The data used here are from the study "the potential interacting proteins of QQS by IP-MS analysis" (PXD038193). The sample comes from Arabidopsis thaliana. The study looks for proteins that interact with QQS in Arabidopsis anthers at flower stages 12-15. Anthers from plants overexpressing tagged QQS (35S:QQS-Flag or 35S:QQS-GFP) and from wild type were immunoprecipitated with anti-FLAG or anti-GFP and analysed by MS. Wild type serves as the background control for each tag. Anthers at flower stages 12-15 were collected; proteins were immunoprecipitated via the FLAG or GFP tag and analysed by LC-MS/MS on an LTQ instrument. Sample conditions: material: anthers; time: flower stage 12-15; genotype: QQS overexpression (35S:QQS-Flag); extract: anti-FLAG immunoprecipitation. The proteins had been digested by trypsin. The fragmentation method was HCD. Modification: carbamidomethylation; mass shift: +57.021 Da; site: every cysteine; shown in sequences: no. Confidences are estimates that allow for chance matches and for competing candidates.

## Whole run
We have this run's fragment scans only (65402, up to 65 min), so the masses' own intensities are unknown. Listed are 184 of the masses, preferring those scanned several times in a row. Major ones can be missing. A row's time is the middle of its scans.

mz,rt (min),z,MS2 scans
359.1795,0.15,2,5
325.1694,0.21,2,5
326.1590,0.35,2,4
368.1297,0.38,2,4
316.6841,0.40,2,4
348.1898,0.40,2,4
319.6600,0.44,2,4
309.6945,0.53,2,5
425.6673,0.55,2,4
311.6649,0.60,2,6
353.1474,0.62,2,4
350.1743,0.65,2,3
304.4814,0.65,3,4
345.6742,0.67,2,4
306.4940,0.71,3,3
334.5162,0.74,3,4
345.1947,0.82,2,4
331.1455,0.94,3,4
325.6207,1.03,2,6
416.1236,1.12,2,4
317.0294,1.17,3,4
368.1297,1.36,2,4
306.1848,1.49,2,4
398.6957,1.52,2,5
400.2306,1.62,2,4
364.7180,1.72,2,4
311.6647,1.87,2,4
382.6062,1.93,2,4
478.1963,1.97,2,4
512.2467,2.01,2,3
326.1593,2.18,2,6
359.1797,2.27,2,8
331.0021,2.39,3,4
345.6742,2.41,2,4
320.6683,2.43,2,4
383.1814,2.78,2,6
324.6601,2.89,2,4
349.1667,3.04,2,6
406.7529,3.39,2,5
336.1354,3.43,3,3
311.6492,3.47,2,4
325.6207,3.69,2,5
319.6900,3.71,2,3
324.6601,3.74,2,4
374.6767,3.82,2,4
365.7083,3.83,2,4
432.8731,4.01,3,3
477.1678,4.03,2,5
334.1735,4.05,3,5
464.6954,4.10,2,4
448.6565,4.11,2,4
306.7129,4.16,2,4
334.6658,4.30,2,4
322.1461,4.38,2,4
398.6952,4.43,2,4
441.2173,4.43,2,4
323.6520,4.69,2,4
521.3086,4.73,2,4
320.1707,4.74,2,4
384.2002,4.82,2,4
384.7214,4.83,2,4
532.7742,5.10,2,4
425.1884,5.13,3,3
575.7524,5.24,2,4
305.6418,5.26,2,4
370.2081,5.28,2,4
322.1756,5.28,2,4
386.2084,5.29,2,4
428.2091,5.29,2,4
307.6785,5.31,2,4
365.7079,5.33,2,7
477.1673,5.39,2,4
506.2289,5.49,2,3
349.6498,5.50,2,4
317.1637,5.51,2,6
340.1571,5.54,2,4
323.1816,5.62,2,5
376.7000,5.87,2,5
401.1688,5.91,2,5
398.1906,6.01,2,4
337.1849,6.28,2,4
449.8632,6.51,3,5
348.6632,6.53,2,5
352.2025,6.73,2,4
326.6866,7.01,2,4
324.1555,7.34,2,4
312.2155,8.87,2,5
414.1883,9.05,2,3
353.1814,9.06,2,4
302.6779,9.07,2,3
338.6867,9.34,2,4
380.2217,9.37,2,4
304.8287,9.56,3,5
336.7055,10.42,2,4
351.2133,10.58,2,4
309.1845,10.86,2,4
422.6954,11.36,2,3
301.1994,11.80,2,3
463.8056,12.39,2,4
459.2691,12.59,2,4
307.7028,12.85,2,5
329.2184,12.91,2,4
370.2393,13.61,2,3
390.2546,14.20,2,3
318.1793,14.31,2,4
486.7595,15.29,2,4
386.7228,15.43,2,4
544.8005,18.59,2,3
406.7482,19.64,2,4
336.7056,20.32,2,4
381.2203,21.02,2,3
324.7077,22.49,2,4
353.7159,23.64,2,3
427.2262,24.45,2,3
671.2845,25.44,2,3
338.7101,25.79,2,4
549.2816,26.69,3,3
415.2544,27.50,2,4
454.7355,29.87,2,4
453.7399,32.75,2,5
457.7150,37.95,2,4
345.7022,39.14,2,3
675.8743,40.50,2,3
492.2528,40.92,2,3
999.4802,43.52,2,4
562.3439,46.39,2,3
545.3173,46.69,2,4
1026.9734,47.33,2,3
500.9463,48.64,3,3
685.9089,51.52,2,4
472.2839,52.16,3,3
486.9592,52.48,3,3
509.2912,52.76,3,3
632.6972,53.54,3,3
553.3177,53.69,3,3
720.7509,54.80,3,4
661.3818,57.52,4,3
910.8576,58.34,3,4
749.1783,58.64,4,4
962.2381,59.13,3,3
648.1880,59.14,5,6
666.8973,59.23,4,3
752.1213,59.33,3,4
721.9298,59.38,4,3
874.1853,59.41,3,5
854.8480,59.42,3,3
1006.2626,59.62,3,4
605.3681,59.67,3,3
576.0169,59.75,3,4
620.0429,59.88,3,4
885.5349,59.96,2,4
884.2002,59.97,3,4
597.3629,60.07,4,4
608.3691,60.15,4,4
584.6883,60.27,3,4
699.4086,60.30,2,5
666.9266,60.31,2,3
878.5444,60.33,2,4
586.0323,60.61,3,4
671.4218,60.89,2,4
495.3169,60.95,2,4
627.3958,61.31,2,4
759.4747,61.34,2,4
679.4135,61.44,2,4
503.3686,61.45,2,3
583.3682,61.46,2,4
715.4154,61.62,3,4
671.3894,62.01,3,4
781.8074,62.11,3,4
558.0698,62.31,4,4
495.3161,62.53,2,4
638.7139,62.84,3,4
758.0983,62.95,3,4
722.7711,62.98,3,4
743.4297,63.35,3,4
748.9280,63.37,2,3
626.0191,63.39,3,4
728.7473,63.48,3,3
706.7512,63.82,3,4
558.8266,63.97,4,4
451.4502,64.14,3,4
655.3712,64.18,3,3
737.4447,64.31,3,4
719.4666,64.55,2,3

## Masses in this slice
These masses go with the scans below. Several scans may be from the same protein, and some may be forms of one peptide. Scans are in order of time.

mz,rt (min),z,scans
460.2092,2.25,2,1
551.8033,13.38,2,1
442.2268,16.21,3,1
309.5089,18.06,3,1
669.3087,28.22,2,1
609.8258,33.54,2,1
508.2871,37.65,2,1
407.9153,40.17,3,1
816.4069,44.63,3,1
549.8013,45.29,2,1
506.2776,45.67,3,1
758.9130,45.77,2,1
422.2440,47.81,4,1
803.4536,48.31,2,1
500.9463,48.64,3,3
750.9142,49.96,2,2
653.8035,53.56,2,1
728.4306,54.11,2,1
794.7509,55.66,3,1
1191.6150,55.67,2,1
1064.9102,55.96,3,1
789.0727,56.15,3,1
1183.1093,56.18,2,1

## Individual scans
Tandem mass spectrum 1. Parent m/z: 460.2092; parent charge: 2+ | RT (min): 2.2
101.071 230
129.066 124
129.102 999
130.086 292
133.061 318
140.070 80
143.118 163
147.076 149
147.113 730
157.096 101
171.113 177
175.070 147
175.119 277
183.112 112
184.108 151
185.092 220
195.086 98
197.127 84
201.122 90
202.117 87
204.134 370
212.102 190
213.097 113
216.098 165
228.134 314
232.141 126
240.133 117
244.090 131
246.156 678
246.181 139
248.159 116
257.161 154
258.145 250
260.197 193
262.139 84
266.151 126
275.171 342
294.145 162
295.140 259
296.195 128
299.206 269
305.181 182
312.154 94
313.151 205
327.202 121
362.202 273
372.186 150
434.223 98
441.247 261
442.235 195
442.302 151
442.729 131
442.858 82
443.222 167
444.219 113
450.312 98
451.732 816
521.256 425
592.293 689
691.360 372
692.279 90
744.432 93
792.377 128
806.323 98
Matched peaks: [(175.119, "y1 +R"), (232.141, "y2 +G"), (692.279, "y6"), (806.323, "y7 +N"), (228.134, "b2 +IN")]
Proposed sequence: INSEEDGR (confidence 70%) or LCHM(+15.99)SQK (confidence 15%) or other (confidence 15%)

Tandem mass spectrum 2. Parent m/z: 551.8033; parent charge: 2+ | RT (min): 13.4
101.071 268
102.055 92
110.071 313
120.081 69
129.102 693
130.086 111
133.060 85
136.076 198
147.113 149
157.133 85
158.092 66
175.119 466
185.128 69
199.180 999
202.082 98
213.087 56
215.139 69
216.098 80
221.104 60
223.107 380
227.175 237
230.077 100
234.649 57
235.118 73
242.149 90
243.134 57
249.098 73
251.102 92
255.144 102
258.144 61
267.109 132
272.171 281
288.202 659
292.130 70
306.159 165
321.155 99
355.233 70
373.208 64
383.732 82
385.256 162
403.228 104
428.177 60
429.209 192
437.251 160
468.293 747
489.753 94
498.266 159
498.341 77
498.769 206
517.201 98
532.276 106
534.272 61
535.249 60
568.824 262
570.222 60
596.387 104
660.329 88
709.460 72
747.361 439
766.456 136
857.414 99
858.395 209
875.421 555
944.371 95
Matched peaks: [(175.119, "y1 +R"), (288.202, "y2 +I"), (403.228, "y3 +D"), (532.276, "y4 +E"), (660.329, "y5 +Q"), (747.361, "y6 +S"), (875.421, "y7 +Q"), (227.175, "b2 +LI"), (355.233, "b3 +Q"), (158.092, "y1-17"), (857.414, "y7-18"), (858.395, "y7-17"), (429.209, "y7-18^2"), (199.180, "a2"), (101.071, "Imm-Q"), (102.055, "Imm-E")]
Proposed sequence: LIQSQEDIR at M+1 (confidence 99%)

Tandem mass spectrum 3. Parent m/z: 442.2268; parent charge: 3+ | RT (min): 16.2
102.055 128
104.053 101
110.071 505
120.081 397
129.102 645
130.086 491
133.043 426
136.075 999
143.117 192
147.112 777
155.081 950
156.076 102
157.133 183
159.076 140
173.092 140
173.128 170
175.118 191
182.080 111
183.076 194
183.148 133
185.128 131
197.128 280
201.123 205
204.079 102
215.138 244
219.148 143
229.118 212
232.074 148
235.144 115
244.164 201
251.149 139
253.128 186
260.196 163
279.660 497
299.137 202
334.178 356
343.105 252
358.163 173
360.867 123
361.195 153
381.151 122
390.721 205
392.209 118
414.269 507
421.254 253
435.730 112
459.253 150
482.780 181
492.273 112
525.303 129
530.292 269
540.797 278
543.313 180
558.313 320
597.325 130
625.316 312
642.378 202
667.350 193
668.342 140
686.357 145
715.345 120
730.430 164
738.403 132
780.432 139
Matched peaks: [(147.112, "y1 +K"), (459.253, "y5"), (530.292, "y6 +A"), (667.350, "y7 +H"), (334.178, "y7^2"), (780.432, "y8 +L"), (390.721, "y8^2"), (482.780, "y10^2 +AI"), (129.102, "y1-18"), (130.086, "y1-17"), (183.076, "b2-18"), (343.105, "b3-18"), (102.055, "a1"), (173.092, "a2"), (110.071, "Imm-H"), (133.043, "Imm-C(cam)")]
Proposed sequence: EACAILHAAGPSK (confidence 99%)

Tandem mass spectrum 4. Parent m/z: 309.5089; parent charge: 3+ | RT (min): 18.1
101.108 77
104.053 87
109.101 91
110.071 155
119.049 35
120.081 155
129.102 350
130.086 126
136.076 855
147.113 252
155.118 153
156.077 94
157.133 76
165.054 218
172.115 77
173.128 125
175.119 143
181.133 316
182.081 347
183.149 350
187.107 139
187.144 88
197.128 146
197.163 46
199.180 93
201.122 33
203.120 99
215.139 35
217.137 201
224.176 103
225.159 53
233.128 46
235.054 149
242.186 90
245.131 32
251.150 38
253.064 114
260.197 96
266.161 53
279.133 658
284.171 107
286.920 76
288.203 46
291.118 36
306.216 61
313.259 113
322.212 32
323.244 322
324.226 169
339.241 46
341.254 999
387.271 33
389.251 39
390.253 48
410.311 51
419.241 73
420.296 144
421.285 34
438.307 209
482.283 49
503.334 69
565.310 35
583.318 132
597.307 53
Matched peaks: [(147.113, "y1 +K"), (284.171, "y2 +H"), (583.318, "y5 +ALD"), (129.102, "y1-18"), (130.086, "y1-17"), (266.161, "y2-18"), (565.310, "y5-18"), (203.120, "a2"), (101.108, "Imm-K"), (104.053, "Imm-M"), (110.071, "Imm-H")]
Proposed sequence: VMIALDHK (confidence 90%)

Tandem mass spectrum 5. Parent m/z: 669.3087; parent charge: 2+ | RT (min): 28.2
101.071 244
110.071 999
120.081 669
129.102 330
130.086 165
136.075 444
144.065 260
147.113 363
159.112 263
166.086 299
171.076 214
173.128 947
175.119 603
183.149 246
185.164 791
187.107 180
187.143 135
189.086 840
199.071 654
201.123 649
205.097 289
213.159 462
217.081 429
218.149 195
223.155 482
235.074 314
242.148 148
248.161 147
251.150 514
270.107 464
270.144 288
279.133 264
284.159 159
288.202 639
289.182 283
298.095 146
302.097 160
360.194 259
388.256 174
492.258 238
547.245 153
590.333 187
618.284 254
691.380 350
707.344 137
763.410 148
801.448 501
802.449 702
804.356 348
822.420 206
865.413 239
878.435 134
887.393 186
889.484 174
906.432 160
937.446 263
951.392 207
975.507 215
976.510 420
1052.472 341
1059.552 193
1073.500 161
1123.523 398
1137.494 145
Matched peaks: [(175.119, "y1 +R"), (547.245, "y4 +QED"), (618.284, "y5 +A"), (804.356, "y6 +W"), (951.392, "y7 +M(+15.99)"), (1137.494, "y9 +SV"), (201.123, "b2 +SI"), (887.393, "y7-64"), (1073.500, "y9-64"), (270.144, "b3-18"), (173.128, "a2"), (101.071, "Imm-Q")]
Proposed sequence: SISVM(+15.99)WAQEDR (confidence 99%)

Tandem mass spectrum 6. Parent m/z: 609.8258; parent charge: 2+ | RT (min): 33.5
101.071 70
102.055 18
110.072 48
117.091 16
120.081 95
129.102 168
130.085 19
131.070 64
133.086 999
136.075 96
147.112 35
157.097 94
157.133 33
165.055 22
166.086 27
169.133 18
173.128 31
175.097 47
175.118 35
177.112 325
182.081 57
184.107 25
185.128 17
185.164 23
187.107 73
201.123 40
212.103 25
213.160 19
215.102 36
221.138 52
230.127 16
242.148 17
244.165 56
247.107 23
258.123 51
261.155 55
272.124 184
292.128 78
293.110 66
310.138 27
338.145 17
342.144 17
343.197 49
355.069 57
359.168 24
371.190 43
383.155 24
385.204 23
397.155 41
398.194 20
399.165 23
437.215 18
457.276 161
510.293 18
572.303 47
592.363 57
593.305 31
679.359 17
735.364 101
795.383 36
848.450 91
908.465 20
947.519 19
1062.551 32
Matched peaks: [(147.112, "y1 +K"), (261.155, "y3 +GG"), (457.276, "y5 +PV"), (572.303, "y6 +D"), (735.364, "y7 +Y"), (848.450, "y8 +L"), (947.519, "y9 +V"), (1062.551, "y10 +D"), (157.097, "b2 +GV"), (272.124, "b3 +D"), (371.190, "b4 +V"), (130.085, "y1-17"), (187.107, "y2-17"), (343.197, "y4-17"), (129.102, "a2"), (136.075, "Imm-Y")]
Proposed sequence: GVDVLYDPVGGK (confidence 90%)

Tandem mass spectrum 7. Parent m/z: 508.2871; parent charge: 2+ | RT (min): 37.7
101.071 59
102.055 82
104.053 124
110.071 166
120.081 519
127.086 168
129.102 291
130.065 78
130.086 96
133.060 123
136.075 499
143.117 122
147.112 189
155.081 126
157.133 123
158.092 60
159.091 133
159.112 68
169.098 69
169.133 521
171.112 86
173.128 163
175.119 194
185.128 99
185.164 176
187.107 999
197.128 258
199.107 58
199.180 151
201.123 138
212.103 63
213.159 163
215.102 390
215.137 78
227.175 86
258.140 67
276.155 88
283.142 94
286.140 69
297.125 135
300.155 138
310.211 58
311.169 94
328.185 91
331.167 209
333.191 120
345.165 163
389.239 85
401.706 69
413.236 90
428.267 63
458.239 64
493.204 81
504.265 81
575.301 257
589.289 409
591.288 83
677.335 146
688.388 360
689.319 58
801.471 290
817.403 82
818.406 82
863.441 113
Matched peaks: [(147.112, "y1 +K"), (276.155, "y2 +E"), (389.239, "y3 +L"), (504.265, "y4 +D"), (575.301, "y5 +A"), (688.388, "y6 +L"), (801.471, "y7 +I"), (215.102, "b2 +DV"), (328.185, "b3 +I"), (129.102, "y1-18"), (130.086, "y1-17"), (187.107, "a2"), (300.155, "int LAD"), (413.236, "int ILAD"), (102.055, "Imm-E")]
Proposed sequence: DVILADLEK (confidence 99%)

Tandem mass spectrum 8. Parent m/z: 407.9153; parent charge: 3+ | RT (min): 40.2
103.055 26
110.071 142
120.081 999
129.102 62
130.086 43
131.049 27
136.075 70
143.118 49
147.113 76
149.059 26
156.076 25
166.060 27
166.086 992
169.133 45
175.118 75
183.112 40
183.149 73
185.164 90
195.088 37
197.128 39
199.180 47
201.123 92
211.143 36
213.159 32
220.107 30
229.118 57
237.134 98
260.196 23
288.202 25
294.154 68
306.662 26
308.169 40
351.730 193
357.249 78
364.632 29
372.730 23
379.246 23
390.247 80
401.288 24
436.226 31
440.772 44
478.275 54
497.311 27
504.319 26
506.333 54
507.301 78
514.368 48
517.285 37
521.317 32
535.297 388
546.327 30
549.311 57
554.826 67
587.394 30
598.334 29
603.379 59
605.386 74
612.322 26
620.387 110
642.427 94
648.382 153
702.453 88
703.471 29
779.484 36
Matched peaks: [(175.118, "y1 +R"), (288.202, "y2 +L"), (401.288, "y3 +L"), (514.368, "y4 +I"), (642.427, "y5 +Q"), (779.484, "y6 +H"), (390.247, "y6^2"), (440.772, "y7^2 +T"), (497.311, "y8^2 +L"), (554.826, "y9^2 +D"), (229.118, "b2 +LD"), (201.123, "a2"), (110.071, "Imm-H")]
Proposed sequence: LDLTHQILLR (confidence 90%)

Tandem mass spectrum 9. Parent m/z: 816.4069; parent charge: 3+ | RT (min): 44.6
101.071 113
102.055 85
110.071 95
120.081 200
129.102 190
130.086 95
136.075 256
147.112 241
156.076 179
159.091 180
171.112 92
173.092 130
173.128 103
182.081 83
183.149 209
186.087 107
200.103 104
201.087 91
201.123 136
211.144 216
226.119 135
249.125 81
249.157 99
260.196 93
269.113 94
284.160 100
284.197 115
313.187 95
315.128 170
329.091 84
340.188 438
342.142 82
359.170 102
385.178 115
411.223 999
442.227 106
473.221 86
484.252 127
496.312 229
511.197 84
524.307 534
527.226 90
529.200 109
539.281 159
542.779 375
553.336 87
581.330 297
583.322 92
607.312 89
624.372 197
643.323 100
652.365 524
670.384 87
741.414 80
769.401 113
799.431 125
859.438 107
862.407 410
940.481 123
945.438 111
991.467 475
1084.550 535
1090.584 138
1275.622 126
Matched peaks: [(147.112, "y1 +K"), (859.438, "y7"), (1084.550, "y9 +PQ"), (542.779, "y9^2"), (129.102, "y1-18"), (130.086, "y1-17"), (329.091, "b3-18"), (945.438, "b9-18"), (102.055, "a1"), (101.071, "Imm-Q"), (159.091, "Imm-W")]
Proposed sequence: EGCTVTTLTVTAEPQNWQNAVK (confidence 60%) or other (confidence 40%)

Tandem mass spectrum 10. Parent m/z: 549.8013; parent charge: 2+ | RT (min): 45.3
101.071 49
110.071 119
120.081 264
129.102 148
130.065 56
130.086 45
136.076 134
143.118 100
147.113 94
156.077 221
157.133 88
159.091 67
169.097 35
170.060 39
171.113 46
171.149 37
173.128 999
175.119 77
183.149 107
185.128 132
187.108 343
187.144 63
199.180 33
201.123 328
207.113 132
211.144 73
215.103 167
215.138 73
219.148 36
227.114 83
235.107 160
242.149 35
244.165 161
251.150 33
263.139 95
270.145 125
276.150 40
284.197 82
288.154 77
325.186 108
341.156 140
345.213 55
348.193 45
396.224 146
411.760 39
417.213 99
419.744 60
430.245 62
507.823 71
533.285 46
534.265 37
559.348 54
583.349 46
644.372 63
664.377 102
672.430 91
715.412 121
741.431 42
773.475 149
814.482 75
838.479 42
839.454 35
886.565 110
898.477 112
Matched peaks: [(156.077, "y1 +H"), (227.114, "y2 +A"), (341.156, "y3 +N"), (276.150, "y5^2 +PI"), (664.377, "y6 +L"), (898.477, "y8 +SF"), (201.123, "b2 +SI"), (288.154, "b3 +S"), (534.265, "y5-17"), (270.145, "b3-18"), (417.213, "b4-18"), (173.128, "a2"), (325.186, "int PIN"), (348.193, "int ISF"), (396.224, "int PINA"), (110.071, "Imm-H"), (120.081, "Imm-F")]
Proposed sequence: SISFLPINAH (confidence 99%)

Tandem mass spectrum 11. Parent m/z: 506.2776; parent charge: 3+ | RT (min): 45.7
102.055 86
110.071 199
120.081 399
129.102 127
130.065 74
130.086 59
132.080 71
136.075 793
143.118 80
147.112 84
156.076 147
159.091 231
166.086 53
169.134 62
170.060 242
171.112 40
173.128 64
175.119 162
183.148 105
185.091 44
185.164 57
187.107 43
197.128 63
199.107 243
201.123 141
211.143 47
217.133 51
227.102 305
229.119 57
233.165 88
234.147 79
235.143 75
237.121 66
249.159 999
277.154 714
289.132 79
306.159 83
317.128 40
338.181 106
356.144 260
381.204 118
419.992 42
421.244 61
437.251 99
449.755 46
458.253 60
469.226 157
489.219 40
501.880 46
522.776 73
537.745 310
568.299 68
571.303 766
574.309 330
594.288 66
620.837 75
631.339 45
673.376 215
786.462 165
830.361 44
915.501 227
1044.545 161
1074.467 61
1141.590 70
Matched peaks: [(175.119, "y1 +R"), (338.181, "y2 +Y"), (437.251, "y3 +V"), (574.309, "y4 +H"), (673.376, "y5 +V"), (786.462, "y6 +L"), (915.501, "y7 +E"), (458.253, "y7^2"), (1044.545, "y8 +E"), (522.776, "y8^2"), (1141.590, "y9 +P"), (571.303, "y9^2"), (381.204, "y9^3"), (620.837, "y10^2 +V"), (277.154, "b2 +LY"), (249.159, "a2"), (169.134, "int VP-28"), (197.128, "int VP"), (199.107, "int PE-28"), (227.102, "int PE"), (356.144, "int PEE"), (469.226, "int PEEL"), (568.299, "int PEELV"), (102.055, "Imm-E"), (110.071, "Imm-H"), (136.075, "Imm-Y")]
Proposed sequence: LYVPEELVHVYR (confidence 99%)

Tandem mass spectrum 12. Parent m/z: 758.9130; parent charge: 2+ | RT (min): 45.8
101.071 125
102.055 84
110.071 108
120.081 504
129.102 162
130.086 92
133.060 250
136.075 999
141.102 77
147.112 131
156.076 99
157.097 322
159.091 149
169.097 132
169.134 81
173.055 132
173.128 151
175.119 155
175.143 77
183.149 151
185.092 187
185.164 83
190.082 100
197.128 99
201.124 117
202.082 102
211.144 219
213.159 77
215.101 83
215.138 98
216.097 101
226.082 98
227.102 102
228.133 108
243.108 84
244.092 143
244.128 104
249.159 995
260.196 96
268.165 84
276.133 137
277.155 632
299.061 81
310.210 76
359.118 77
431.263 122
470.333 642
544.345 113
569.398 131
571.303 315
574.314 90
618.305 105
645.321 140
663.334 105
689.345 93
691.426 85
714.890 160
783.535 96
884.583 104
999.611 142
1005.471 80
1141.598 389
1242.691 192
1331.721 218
The same neutral mass as scan 11, in a different charge state and at about the same time. Recurring here: scan 11's b2, y1, y4, y9 and y9^2.
Matched peaks: [(175.119, "y1 +R"), (574.314, "y4 +HVY"), (1141.598, "y9"), (571.303, "y9^2"), (277.155, "b2 +LY"), (249.159, "a2"), (102.055, "Imm-E"), (110.071, "Imm-H"), (136.075, "Imm-Y")]
Proposed sequence: LYVPEELVHVYR (confidence 90%)

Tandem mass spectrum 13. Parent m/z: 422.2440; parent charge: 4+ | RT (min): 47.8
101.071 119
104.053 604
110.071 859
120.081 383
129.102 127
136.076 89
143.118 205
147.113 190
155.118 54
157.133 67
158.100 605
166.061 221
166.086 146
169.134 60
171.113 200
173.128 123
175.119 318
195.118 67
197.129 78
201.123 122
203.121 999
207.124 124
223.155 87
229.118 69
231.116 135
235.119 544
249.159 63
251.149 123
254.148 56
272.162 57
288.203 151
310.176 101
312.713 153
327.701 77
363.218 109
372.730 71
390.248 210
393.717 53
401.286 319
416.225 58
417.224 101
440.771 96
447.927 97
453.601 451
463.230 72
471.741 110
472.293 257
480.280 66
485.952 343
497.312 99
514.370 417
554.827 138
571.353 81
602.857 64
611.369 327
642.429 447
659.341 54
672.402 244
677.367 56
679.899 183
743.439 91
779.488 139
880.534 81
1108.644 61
Relative to scan 8, this peptide measures about 464.22 Da heavier. Recurring here: that scan's y3, y4, y5, y6, y6^2, y7^2, y8^2 and y9^2.
Matched peaks: [(175.119, "y1 +R"), (288.203, "y2 +L"), (401.286, "y3 +L"), (514.370, "y4 +I"), (642.429, "y5 +Q"), (779.488, "y6 +H"), (390.248, "y6^2"), (880.534, "y7 +T"), (440.771, "y7^2"), (497.312, "y8^2 +L"), (1108.644, "y9 +D"), (554.827, "y9^2"), (611.369, "y10^2 +L"), (679.899, "y11^2 +H"), (453.601, "y11^3"), (485.952, "y12^3 +P"), (231.116, "b2 +MV"), (602.857, "y10-17^2"), (203.121, "a2"), (169.134, "int VP-28"), (197.129, "int VP"), (201.123, "int LD-28"), (207.124, "int PH-28"), (223.155, "int HL-28"), (229.118, "int LD"), (235.119, "int PH"), (251.149, "int HL"), (463.230, "int PHLD"), (101.071, "Imm-Q"), (104.053, "Imm-M"), (110.071, "Imm-H")]
Proposed sequence: MVPHLDLTHQILLR (confidence 99%)
Likely also present: VATVSLPR [z=2] - b2 171.113, b3 272.162, y5 571.353, y6 672.402, y7 743.439

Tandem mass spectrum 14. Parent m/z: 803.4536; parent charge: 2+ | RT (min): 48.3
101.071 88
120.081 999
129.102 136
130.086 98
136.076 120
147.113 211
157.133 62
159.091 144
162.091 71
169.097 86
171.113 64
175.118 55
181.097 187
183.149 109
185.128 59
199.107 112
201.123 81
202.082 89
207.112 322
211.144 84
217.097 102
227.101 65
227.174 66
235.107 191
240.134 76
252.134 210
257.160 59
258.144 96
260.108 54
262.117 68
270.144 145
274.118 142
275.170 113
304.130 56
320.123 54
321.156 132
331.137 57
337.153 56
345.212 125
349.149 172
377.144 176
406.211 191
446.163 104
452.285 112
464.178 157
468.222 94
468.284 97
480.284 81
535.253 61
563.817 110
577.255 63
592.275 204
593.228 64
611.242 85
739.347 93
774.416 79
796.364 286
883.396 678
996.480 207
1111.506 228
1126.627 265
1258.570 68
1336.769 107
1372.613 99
Matched peaks: [(147.113, "y1 +K"), (345.212, "y3 +PT"), (774.416, "y7"), (1126.627, "y11"), (563.817, "y11^2"), (1336.769, "y13 +PL"), (199.107, "b2 +PT"), (270.144, "b3 +A"), (480.284, "b5 +PL"), (129.102, "y1-18"), (130.086, "y1-17"), (181.097, "b2-18"), (252.134, "b3-18"), (171.113, "a2"), (452.285, "a5"), (240.134, "int PAA")]
Proposed sequence: PTAPLPAAIVACVPTK (confidence 85%) or other (confidence 15%)

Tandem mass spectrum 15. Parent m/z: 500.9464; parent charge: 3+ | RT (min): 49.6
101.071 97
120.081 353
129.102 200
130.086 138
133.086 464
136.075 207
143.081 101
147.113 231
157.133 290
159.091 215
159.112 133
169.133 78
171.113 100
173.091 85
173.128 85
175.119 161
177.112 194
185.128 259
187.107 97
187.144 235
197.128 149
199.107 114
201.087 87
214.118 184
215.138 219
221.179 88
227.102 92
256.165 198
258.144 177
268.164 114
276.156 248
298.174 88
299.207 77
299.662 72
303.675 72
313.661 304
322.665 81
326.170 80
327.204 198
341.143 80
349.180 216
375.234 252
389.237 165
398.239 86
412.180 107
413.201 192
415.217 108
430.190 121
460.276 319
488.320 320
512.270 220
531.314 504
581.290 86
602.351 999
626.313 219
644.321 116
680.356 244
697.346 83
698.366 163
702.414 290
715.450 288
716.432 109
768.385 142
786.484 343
Matched peaks: [(147.113, "y1 +K"), (276.156, "y2 +E"), (389.237, "y3 +L"), (460.276, "y4 +A"), (531.314, "y5 +A"), (602.351, "y6 +A"), (215.138, "b2 +LT"), (415.217, "b4 +AE"), (644.321, "b6 +QT"), (129.102, "y1-18"), (130.086, "y1-17"), (258.144, "y2-18"), (197.128, "b2-18"), (268.164, "b3-18"), (626.313, "b6-18"), (697.346, "b7-18"), (768.385, "b8-18"), (187.144, "a2"), (214.118, "int AAA"), (256.165, "int AAL"), (327.204, "int AALA"), (430.190, "int TAEQ"), (101.071, "Imm-Q")]
Proposed sequence: LTAEQTAALAAALEK (confidence 99%)
Likely also present: VPTVDVSVVDLTVR [z=3] - y1 175.119, b3 298.174, y3 375.234, y4 488.320, b5 512.270, y6 702.414

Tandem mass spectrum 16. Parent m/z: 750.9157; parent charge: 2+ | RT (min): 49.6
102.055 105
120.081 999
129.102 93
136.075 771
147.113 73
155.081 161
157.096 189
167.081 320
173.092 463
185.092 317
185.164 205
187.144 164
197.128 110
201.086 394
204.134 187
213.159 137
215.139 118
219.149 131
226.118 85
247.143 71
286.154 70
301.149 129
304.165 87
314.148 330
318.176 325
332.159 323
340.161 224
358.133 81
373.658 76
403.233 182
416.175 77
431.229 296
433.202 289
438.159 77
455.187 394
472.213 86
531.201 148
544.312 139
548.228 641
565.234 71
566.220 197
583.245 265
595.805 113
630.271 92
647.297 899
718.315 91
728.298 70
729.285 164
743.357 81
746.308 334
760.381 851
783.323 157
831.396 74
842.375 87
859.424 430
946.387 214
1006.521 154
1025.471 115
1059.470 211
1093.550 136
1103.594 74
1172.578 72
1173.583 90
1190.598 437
Matched peaks: [(147.113, "y1 +K"), (215.139, "b2 +LT"), (129.102, "y1-18"), (197.128, "b2-18"), (187.144, "a2"), (102.055, "Imm-E")]
Proposed sequence: LTAEQTAALAAALEK (confidence 60%) or other (confidence 40%)
Likely also present: AEPGANDQYLPSFVIVDDNGK [z=3] - b2 201.086, y2 204.134, y3 318.176, y4 433.202, y5 548.228, y6 647.297, y7 760.381, b8 783.323, b9 946.387, y9 1006.521, b10 1059.470, y10 1093.550, y11 1190.598

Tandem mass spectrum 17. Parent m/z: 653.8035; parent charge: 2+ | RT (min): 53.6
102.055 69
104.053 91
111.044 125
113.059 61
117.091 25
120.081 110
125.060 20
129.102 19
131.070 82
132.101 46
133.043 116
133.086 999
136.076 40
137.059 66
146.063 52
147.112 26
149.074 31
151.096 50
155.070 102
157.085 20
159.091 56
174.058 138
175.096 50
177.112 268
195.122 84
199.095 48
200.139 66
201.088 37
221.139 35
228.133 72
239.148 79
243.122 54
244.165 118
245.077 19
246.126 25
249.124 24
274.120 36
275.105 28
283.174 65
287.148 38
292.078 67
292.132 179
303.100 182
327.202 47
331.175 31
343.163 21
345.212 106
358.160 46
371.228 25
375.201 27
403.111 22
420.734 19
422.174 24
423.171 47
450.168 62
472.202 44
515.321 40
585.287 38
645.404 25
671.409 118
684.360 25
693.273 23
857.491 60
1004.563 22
Matched peaks: [(132.101, "y1 +L"), (292.132, "y2 +C"), (423.171, "y3 +M"), (228.133, "b2 +NL"), (343.163, "b3 +D"), (472.202, "b4 +E"), (585.287, "b5 +L"), (684.360, "b6 +V"), (274.120, "y2-18"), (200.139, "a2"), (102.055, "Imm-E"), (104.053, "Imm-M"), (133.043, "Imm-C(cam)")]
Proposed sequence: NLDELVAEMCL (confidence 90%)

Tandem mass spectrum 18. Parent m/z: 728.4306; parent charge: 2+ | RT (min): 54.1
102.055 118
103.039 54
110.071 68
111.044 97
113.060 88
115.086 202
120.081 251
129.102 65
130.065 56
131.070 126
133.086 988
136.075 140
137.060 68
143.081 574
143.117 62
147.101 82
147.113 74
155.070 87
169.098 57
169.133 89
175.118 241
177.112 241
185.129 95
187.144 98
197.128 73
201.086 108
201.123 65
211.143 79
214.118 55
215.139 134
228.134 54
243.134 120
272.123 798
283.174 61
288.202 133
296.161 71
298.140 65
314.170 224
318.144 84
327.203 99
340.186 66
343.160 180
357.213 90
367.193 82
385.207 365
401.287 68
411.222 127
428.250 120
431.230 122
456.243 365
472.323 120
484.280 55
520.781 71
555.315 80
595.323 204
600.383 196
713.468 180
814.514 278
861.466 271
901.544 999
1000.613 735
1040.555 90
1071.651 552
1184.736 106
Matched peaks: [(175.118, "y1 +R"), (288.202, "y2 +L"), (401.287, "y3 +L"), (472.323, "y4 +A"), (600.383, "y5 +Q"), (713.468, "y6 +L"), (814.514, "y7 +T"), (901.544, "y8 +S"), (1000.613, "y9 +V"), (1071.651, "y10 +A"), (1184.736, "y11 +L"), (143.081, "b2 +AA"), (272.123, "b3 +E"), (385.207, "b4 +L"), (456.243, "b5 +A"), (555.315, "b6 +V"), (367.193, "b4-18"), (115.086, "a2"), (357.213, "a4"), (428.250, "a5"), (185.129, "int LA"), (187.144, "int TL-28"), (197.128, "int TL-18"), (201.086, "int AE"), (215.139, "int TL"), (243.134, "int EL"), (296.161, "int AEL-18"), (314.170, "int AEL"), (102.055, "Imm-E")]
Proposed sequence: AAELAVSTLQALLR (confidence 99%)

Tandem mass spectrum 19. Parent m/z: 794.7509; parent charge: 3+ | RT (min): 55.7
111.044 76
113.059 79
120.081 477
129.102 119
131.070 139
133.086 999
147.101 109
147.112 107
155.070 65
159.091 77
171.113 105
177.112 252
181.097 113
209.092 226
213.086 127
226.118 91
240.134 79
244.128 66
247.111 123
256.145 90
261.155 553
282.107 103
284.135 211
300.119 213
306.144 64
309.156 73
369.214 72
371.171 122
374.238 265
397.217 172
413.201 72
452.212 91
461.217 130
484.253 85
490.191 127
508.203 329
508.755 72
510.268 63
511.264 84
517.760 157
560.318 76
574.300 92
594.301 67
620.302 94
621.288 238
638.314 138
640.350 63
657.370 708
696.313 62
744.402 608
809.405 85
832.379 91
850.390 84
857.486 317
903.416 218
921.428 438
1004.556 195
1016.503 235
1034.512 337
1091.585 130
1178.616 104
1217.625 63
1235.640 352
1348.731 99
Matched peaks: [(147.112, "y1 +K"), (261.155, "y2 +N"), (374.238, "y3 +I"), (560.318, "y4 +W"), (657.370, "y5 +P"), (744.402, "y6 +S"), (857.486, "y7 +L"), (1004.556, "y8 +F"), (1091.585, "y9 +S"), (1178.616, "y10 +S"), (1235.640, "y11 +G"), (1348.731, "y12 +L"), (226.118, "b2 +QP"), (638.314, "b6"), (850.390, "b8 +PD"), (921.428, "b9 +A"), (1034.512, "b10 +I"), (129.102, "y1-18"), (244.128, "y2-17"), (640.350, "y5-17"), (1217.625, "y11-18"), (209.092, "b2-17"), (306.144, "b3-17"), (508.203, "b5-17"), (620.302, "b6-18"), (621.288, "b6-17"), (832.379, "b8-18"), (903.416, "b9-18"), (1016.503, "b10-18"), (171.113, "int LG"), (213.086, "int PD"), (282.107, "int PSD-18"), (300.119, "int PSD"), (371.171, "int SPW"), (413.201, "int PSDL"), (484.253, "int LSPW"), (511.264, "int PWIN"), (120.081, "Imm-F"), (159.091, "Imm-W")]
Proposed sequence: QPPSDLPDAILGSSFLSPWINK (confidence 99%)

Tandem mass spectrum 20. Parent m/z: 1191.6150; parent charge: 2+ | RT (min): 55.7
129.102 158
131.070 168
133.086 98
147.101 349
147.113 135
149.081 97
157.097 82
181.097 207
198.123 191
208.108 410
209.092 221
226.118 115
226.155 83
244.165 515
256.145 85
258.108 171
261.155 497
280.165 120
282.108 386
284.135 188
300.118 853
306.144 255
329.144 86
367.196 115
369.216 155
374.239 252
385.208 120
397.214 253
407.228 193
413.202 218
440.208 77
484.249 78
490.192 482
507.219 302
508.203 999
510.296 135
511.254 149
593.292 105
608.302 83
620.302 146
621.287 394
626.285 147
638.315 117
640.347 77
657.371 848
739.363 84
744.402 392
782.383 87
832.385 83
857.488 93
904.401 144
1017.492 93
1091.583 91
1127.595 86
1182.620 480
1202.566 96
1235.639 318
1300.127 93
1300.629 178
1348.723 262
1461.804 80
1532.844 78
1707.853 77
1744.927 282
The same neutral mass as scan 19, at another charge and at about the same time. Shared peaks include scan 19's y2, y3, y5, y6, y7, y9, y11 and y12.
Matched peaks: [(147.113, "y1 +K"), (261.155, "y2 +N"), (374.239, "y3 +I"), (657.371, "y5 +PW"), (744.402, "y6 +S"), (857.488, "y7 +L"), (1091.583, "y9 +SF"), (1235.639, "y11 +GS"), (1348.723, "y12 +L"), (1461.804, "y13 +I"), (1532.844, "y14 +A"), (1744.927, "y16 +PD"), (1127.595, "y21^2"), (226.118, "b2 +QP"), (638.315, "b6"), (129.102, "y1-18"), (640.347, "y5-17"), (208.108, "b2-18"), (209.092, "b2-17"), (306.144, "b3-17"), (507.219, "b5-18"), (508.203, "b5-17"), (620.302, "b6-18"), (621.287, "b6-17"), (832.385, "b8-18"), (904.401, "b9-17"), (1017.492, "b10-17"), (1707.853, "b17-18"), (198.123, "a2"), (1182.620, "p-18^2"), (282.108, "int PSD-18"), (300.118, "int PSD"), (413.202, "int PSDL")]
Proposed sequence: QPPSDLPDAILGSSFLSPWINK (confidence 99%)

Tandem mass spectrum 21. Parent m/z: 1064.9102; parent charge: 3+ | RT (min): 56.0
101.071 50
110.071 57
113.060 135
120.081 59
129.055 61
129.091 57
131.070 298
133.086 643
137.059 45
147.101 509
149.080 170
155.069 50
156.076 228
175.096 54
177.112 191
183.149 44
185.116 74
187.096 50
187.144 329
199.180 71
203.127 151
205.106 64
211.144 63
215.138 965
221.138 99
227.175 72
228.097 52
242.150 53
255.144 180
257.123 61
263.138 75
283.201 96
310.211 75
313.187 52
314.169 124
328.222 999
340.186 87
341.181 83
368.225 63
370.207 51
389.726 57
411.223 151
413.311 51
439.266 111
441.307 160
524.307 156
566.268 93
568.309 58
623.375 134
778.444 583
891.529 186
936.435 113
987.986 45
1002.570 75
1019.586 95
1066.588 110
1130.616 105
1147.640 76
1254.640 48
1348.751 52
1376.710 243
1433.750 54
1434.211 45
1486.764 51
Matched peaks: [(156.076, "y1 +H"), (255.144, "y2 +V"), (368.225, "y3 +I"), (439.266, "y4 +A"), (568.309, "y5 +E"), (778.444, "y7 +PL"), (389.726, "y7^2"), (891.529, "y8 +L"), (1019.586, "y9 +Q"), (1147.640, "y10 +Q"), (1254.640, "y23^2"), (1376.710, "y25^2 +PF"), (215.138, "b2 +TL"), (328.222, "b3 +I"), (441.307, "b4 +L"), (1130.616, "y10-17"), (310.211, "b3-18"), (187.144, "a2"), (413.311, "a4"), (183.149, "int LP-28"), (199.180, "int LI-28"), (211.144, "int LP"), (227.175, "int LI"), (242.150, "int LQ"), (257.123, "int QQ"), (314.169, "int LEA"), (340.186, "int PLE"), (341.181, "int PSGV"), (370.207, "int LQQ"), (411.223, "int PLEA"), (524.307, "int PLEAI"), (566.268, "int PFPSH"), (623.375, "int PLEAIV"), (101.071, "Imm-Q"), (110.071, "Imm-H"), (120.081, "Imm-F")]
Proposed sequence: TLILPFPSHPCIPSGVESLQQLPLEAIVH (confidence 90%)

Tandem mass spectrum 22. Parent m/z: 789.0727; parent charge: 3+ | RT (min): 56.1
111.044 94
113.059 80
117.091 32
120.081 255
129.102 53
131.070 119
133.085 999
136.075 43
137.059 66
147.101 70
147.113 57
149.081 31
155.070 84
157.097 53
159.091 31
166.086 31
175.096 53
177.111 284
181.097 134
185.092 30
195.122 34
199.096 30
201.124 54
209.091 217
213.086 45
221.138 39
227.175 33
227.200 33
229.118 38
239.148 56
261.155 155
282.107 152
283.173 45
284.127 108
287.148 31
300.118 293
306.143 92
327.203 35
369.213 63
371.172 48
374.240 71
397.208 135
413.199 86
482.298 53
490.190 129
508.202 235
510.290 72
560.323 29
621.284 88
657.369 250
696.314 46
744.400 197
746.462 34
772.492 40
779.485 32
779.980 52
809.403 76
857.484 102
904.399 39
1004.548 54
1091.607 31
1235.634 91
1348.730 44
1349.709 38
Compared with scan 20, this peptide measures about 17.02 Da lighter. Shared peaks include scan 20's y1, y2, y3, y5, y6, y7, y11 and y12. Moved by the same mass: scan 20's b6 to 621.284.
Matched peaks: [(147.113, "y1 +K"), (261.155, "y2 +N"), (374.240, "y3 +I"), (560.323, "y4 +W"), (657.369, "y5 +P"), (744.400, "y6 +S"), (857.484, "y7 +L"), (1004.548, "y8 +F"), (1235.634, "y11 +GSS"), (1348.730, "y12 +L"), (209.091, "b2 +(-17.03)-QP"), (306.143, "b3 +P"), (508.202, "b5 +SD"), (621.284, "b6 +L"), (904.399, "b9 +PDA"), (129.102, "y1-18"), (490.190, "b5-18"), (181.097, "a2"), (282.107, "int PSD-18"), (300.118, "int PSD"), (371.172, "int SPW"), (397.208, "int LPDA"), (413.199, "int PSDL"), (510.290, "int PDAIL"), (120.081, "Imm-F"), (159.091, "Imm-W")]
Proposed sequence: (-17.03)-QPPSDLPDAILGSSFLSPWINK (confidence 99%)

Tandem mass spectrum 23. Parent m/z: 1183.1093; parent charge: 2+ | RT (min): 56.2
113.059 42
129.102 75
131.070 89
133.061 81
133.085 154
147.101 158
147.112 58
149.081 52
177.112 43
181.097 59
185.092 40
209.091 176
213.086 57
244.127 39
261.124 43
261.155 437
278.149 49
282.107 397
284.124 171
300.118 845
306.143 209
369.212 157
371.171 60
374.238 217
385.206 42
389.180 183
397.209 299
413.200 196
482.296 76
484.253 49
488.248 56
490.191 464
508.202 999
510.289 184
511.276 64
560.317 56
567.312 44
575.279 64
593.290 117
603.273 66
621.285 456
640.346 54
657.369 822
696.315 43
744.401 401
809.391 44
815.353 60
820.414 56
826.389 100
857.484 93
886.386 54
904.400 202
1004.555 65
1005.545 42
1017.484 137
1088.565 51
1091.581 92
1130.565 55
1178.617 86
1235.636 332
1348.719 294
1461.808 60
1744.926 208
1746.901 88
The same neutral mass as scan 22, in a different charge state and at about the same time. Shared peaks include that scan's y3, y4, y5, y6, y7, y8, y11 and y12.
Matched peaks: [(147.112, "y1 +K"), (261.155, "y2 +N"), (374.238, "y3 +I"), (560.317, "y4 +W"), (657.369, "y5 +P"), (744.401, "y6 +S"), (857.484, "y7 +L"), (1004.555, "y8 +F"), (1091.581, "y9 +S"), (1178.617, "y10 +S"), (1235.636, "y11 +G"), (1348.719, "y12 +L"), (1461.808, "y13 +I"), (1744.926, "y16 +PDA"), (209.091, "b2 +(-17.03)-QP"), (306.143, "b3 +P"), (508.202, "b5 +SD"), (621.285, "b6 +L"), (904.400, "b9 +PDA"), (1017.484, "b10 +I"), (1130.565, "b11 +L"), (129.102, "y1-18"), (244.127, "y2-17"), (640.346, "y5-17"), (490.191, "b5-18"), (603.273, "b6-18"), (815.353, "b8-18"), (886.386, "b9-18"), (181.097, "a2"), (278.149, "a3"), (593.290, "a6"), (185.092, "int PS"), (213.086, "int PD"), (282.107, "int PSD-18"), (284.124, "int PDA"), (300.118, "int PSD"), (371.171, "int SPW"), (397.209, "int LPDA"), (413.200, "int PSDL"), (484.253, "int LSPW"), (510.289, "int PDAIL"), (567.312, "int PDAILG")]
Proposed sequence: (-17.03)-QPPSDLPDAILGSSFLSPWINK (confidence 99%)

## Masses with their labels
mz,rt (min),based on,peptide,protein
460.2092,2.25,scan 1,INSEEDGR (uncertain),"PK, if the peptide is right"
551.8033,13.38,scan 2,LIQSQEDIR at M+1,PK
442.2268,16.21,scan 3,EACAILHAAGPSK,PK
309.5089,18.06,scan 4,VMIALDHK,GroES-like zinc-binding alcohol dehydrogenase family protein (Q9LXZ4)
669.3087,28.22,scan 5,SISVM(+15.99)WAQEDR,UGT89C1
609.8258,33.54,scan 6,GVDVLYDPVGGK,GroES-like zinc-binding alcohol dehydrogenase family protein (Q9LXZ4)
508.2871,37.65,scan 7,DVILADLEK,DBP
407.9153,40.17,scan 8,LDLTHQILLR,UGT89C1
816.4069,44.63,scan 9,EGCTVTTLTVTAEPQNWQNAVK (uncertain),"SPP, if the peptide is right"
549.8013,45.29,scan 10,SISFLPINAH,UGT89C1
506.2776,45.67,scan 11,LYVPEELVHVYR,PK
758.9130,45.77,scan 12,LYVPEELVHVYR,PK
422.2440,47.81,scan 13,MVPHLDLTHQILLR,UGT89C1
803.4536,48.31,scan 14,PTAPLPAAIVACVPTK,SPP
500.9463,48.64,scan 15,LTAEQTAALAAALEK,UGT89C1
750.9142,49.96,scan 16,LTAEQTAALAAALEK (uncertain),"UGT89C1, if the peptide is right"
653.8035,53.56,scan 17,NLDELVAEMCL,UGT89C1
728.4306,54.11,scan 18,AAELAVSTLQALLR,PK
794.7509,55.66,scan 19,QPPSDLPDAILGSSFLSPWINK,UGT89C1
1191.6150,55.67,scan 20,QPPSDLPDAILGSSFLSPWINK,UGT89C1
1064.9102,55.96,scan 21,TLILPFPSHPCIPSGVESLQQLPLEAIVH,UGT89C1
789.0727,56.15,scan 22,(-17.03)-QPPSDLPDAILGSSFLSPWINK,UGT89C1
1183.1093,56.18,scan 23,(-17.03)-QPPSDLPDAILGSSFLSPWINK,UGT89C1

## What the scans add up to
- Scans 2, 3, 11, 12 and 18: 4 peptides of Pyridoxal kinase (PK, Q8W1X2). These scans cover residues 133-144, 177-189, 254-267 and 289-297 of its 309 residues. Scan 1 may belong here too.
- Scans 4 and 6: 2 peptides of GroES-like zinc-binding alcohol dehydrogenase family protein (T5P19_110, Q9LXZ4). These scans cover residues 222-233 and 334-341 of its 348 residues.
- Scans 5, 8, 10, 13, 15, 17, 19, 20, 21, 22 and 23: 8 peptides of Flavonol 7-O-rhamnosyltransferase (UGT89C1, Q9LNE6). These scans cover residues 22-35, 65-93, 112-133, 142-162, 254-268 and 425-435 of its 435 residues. Scan 16 may belong here too.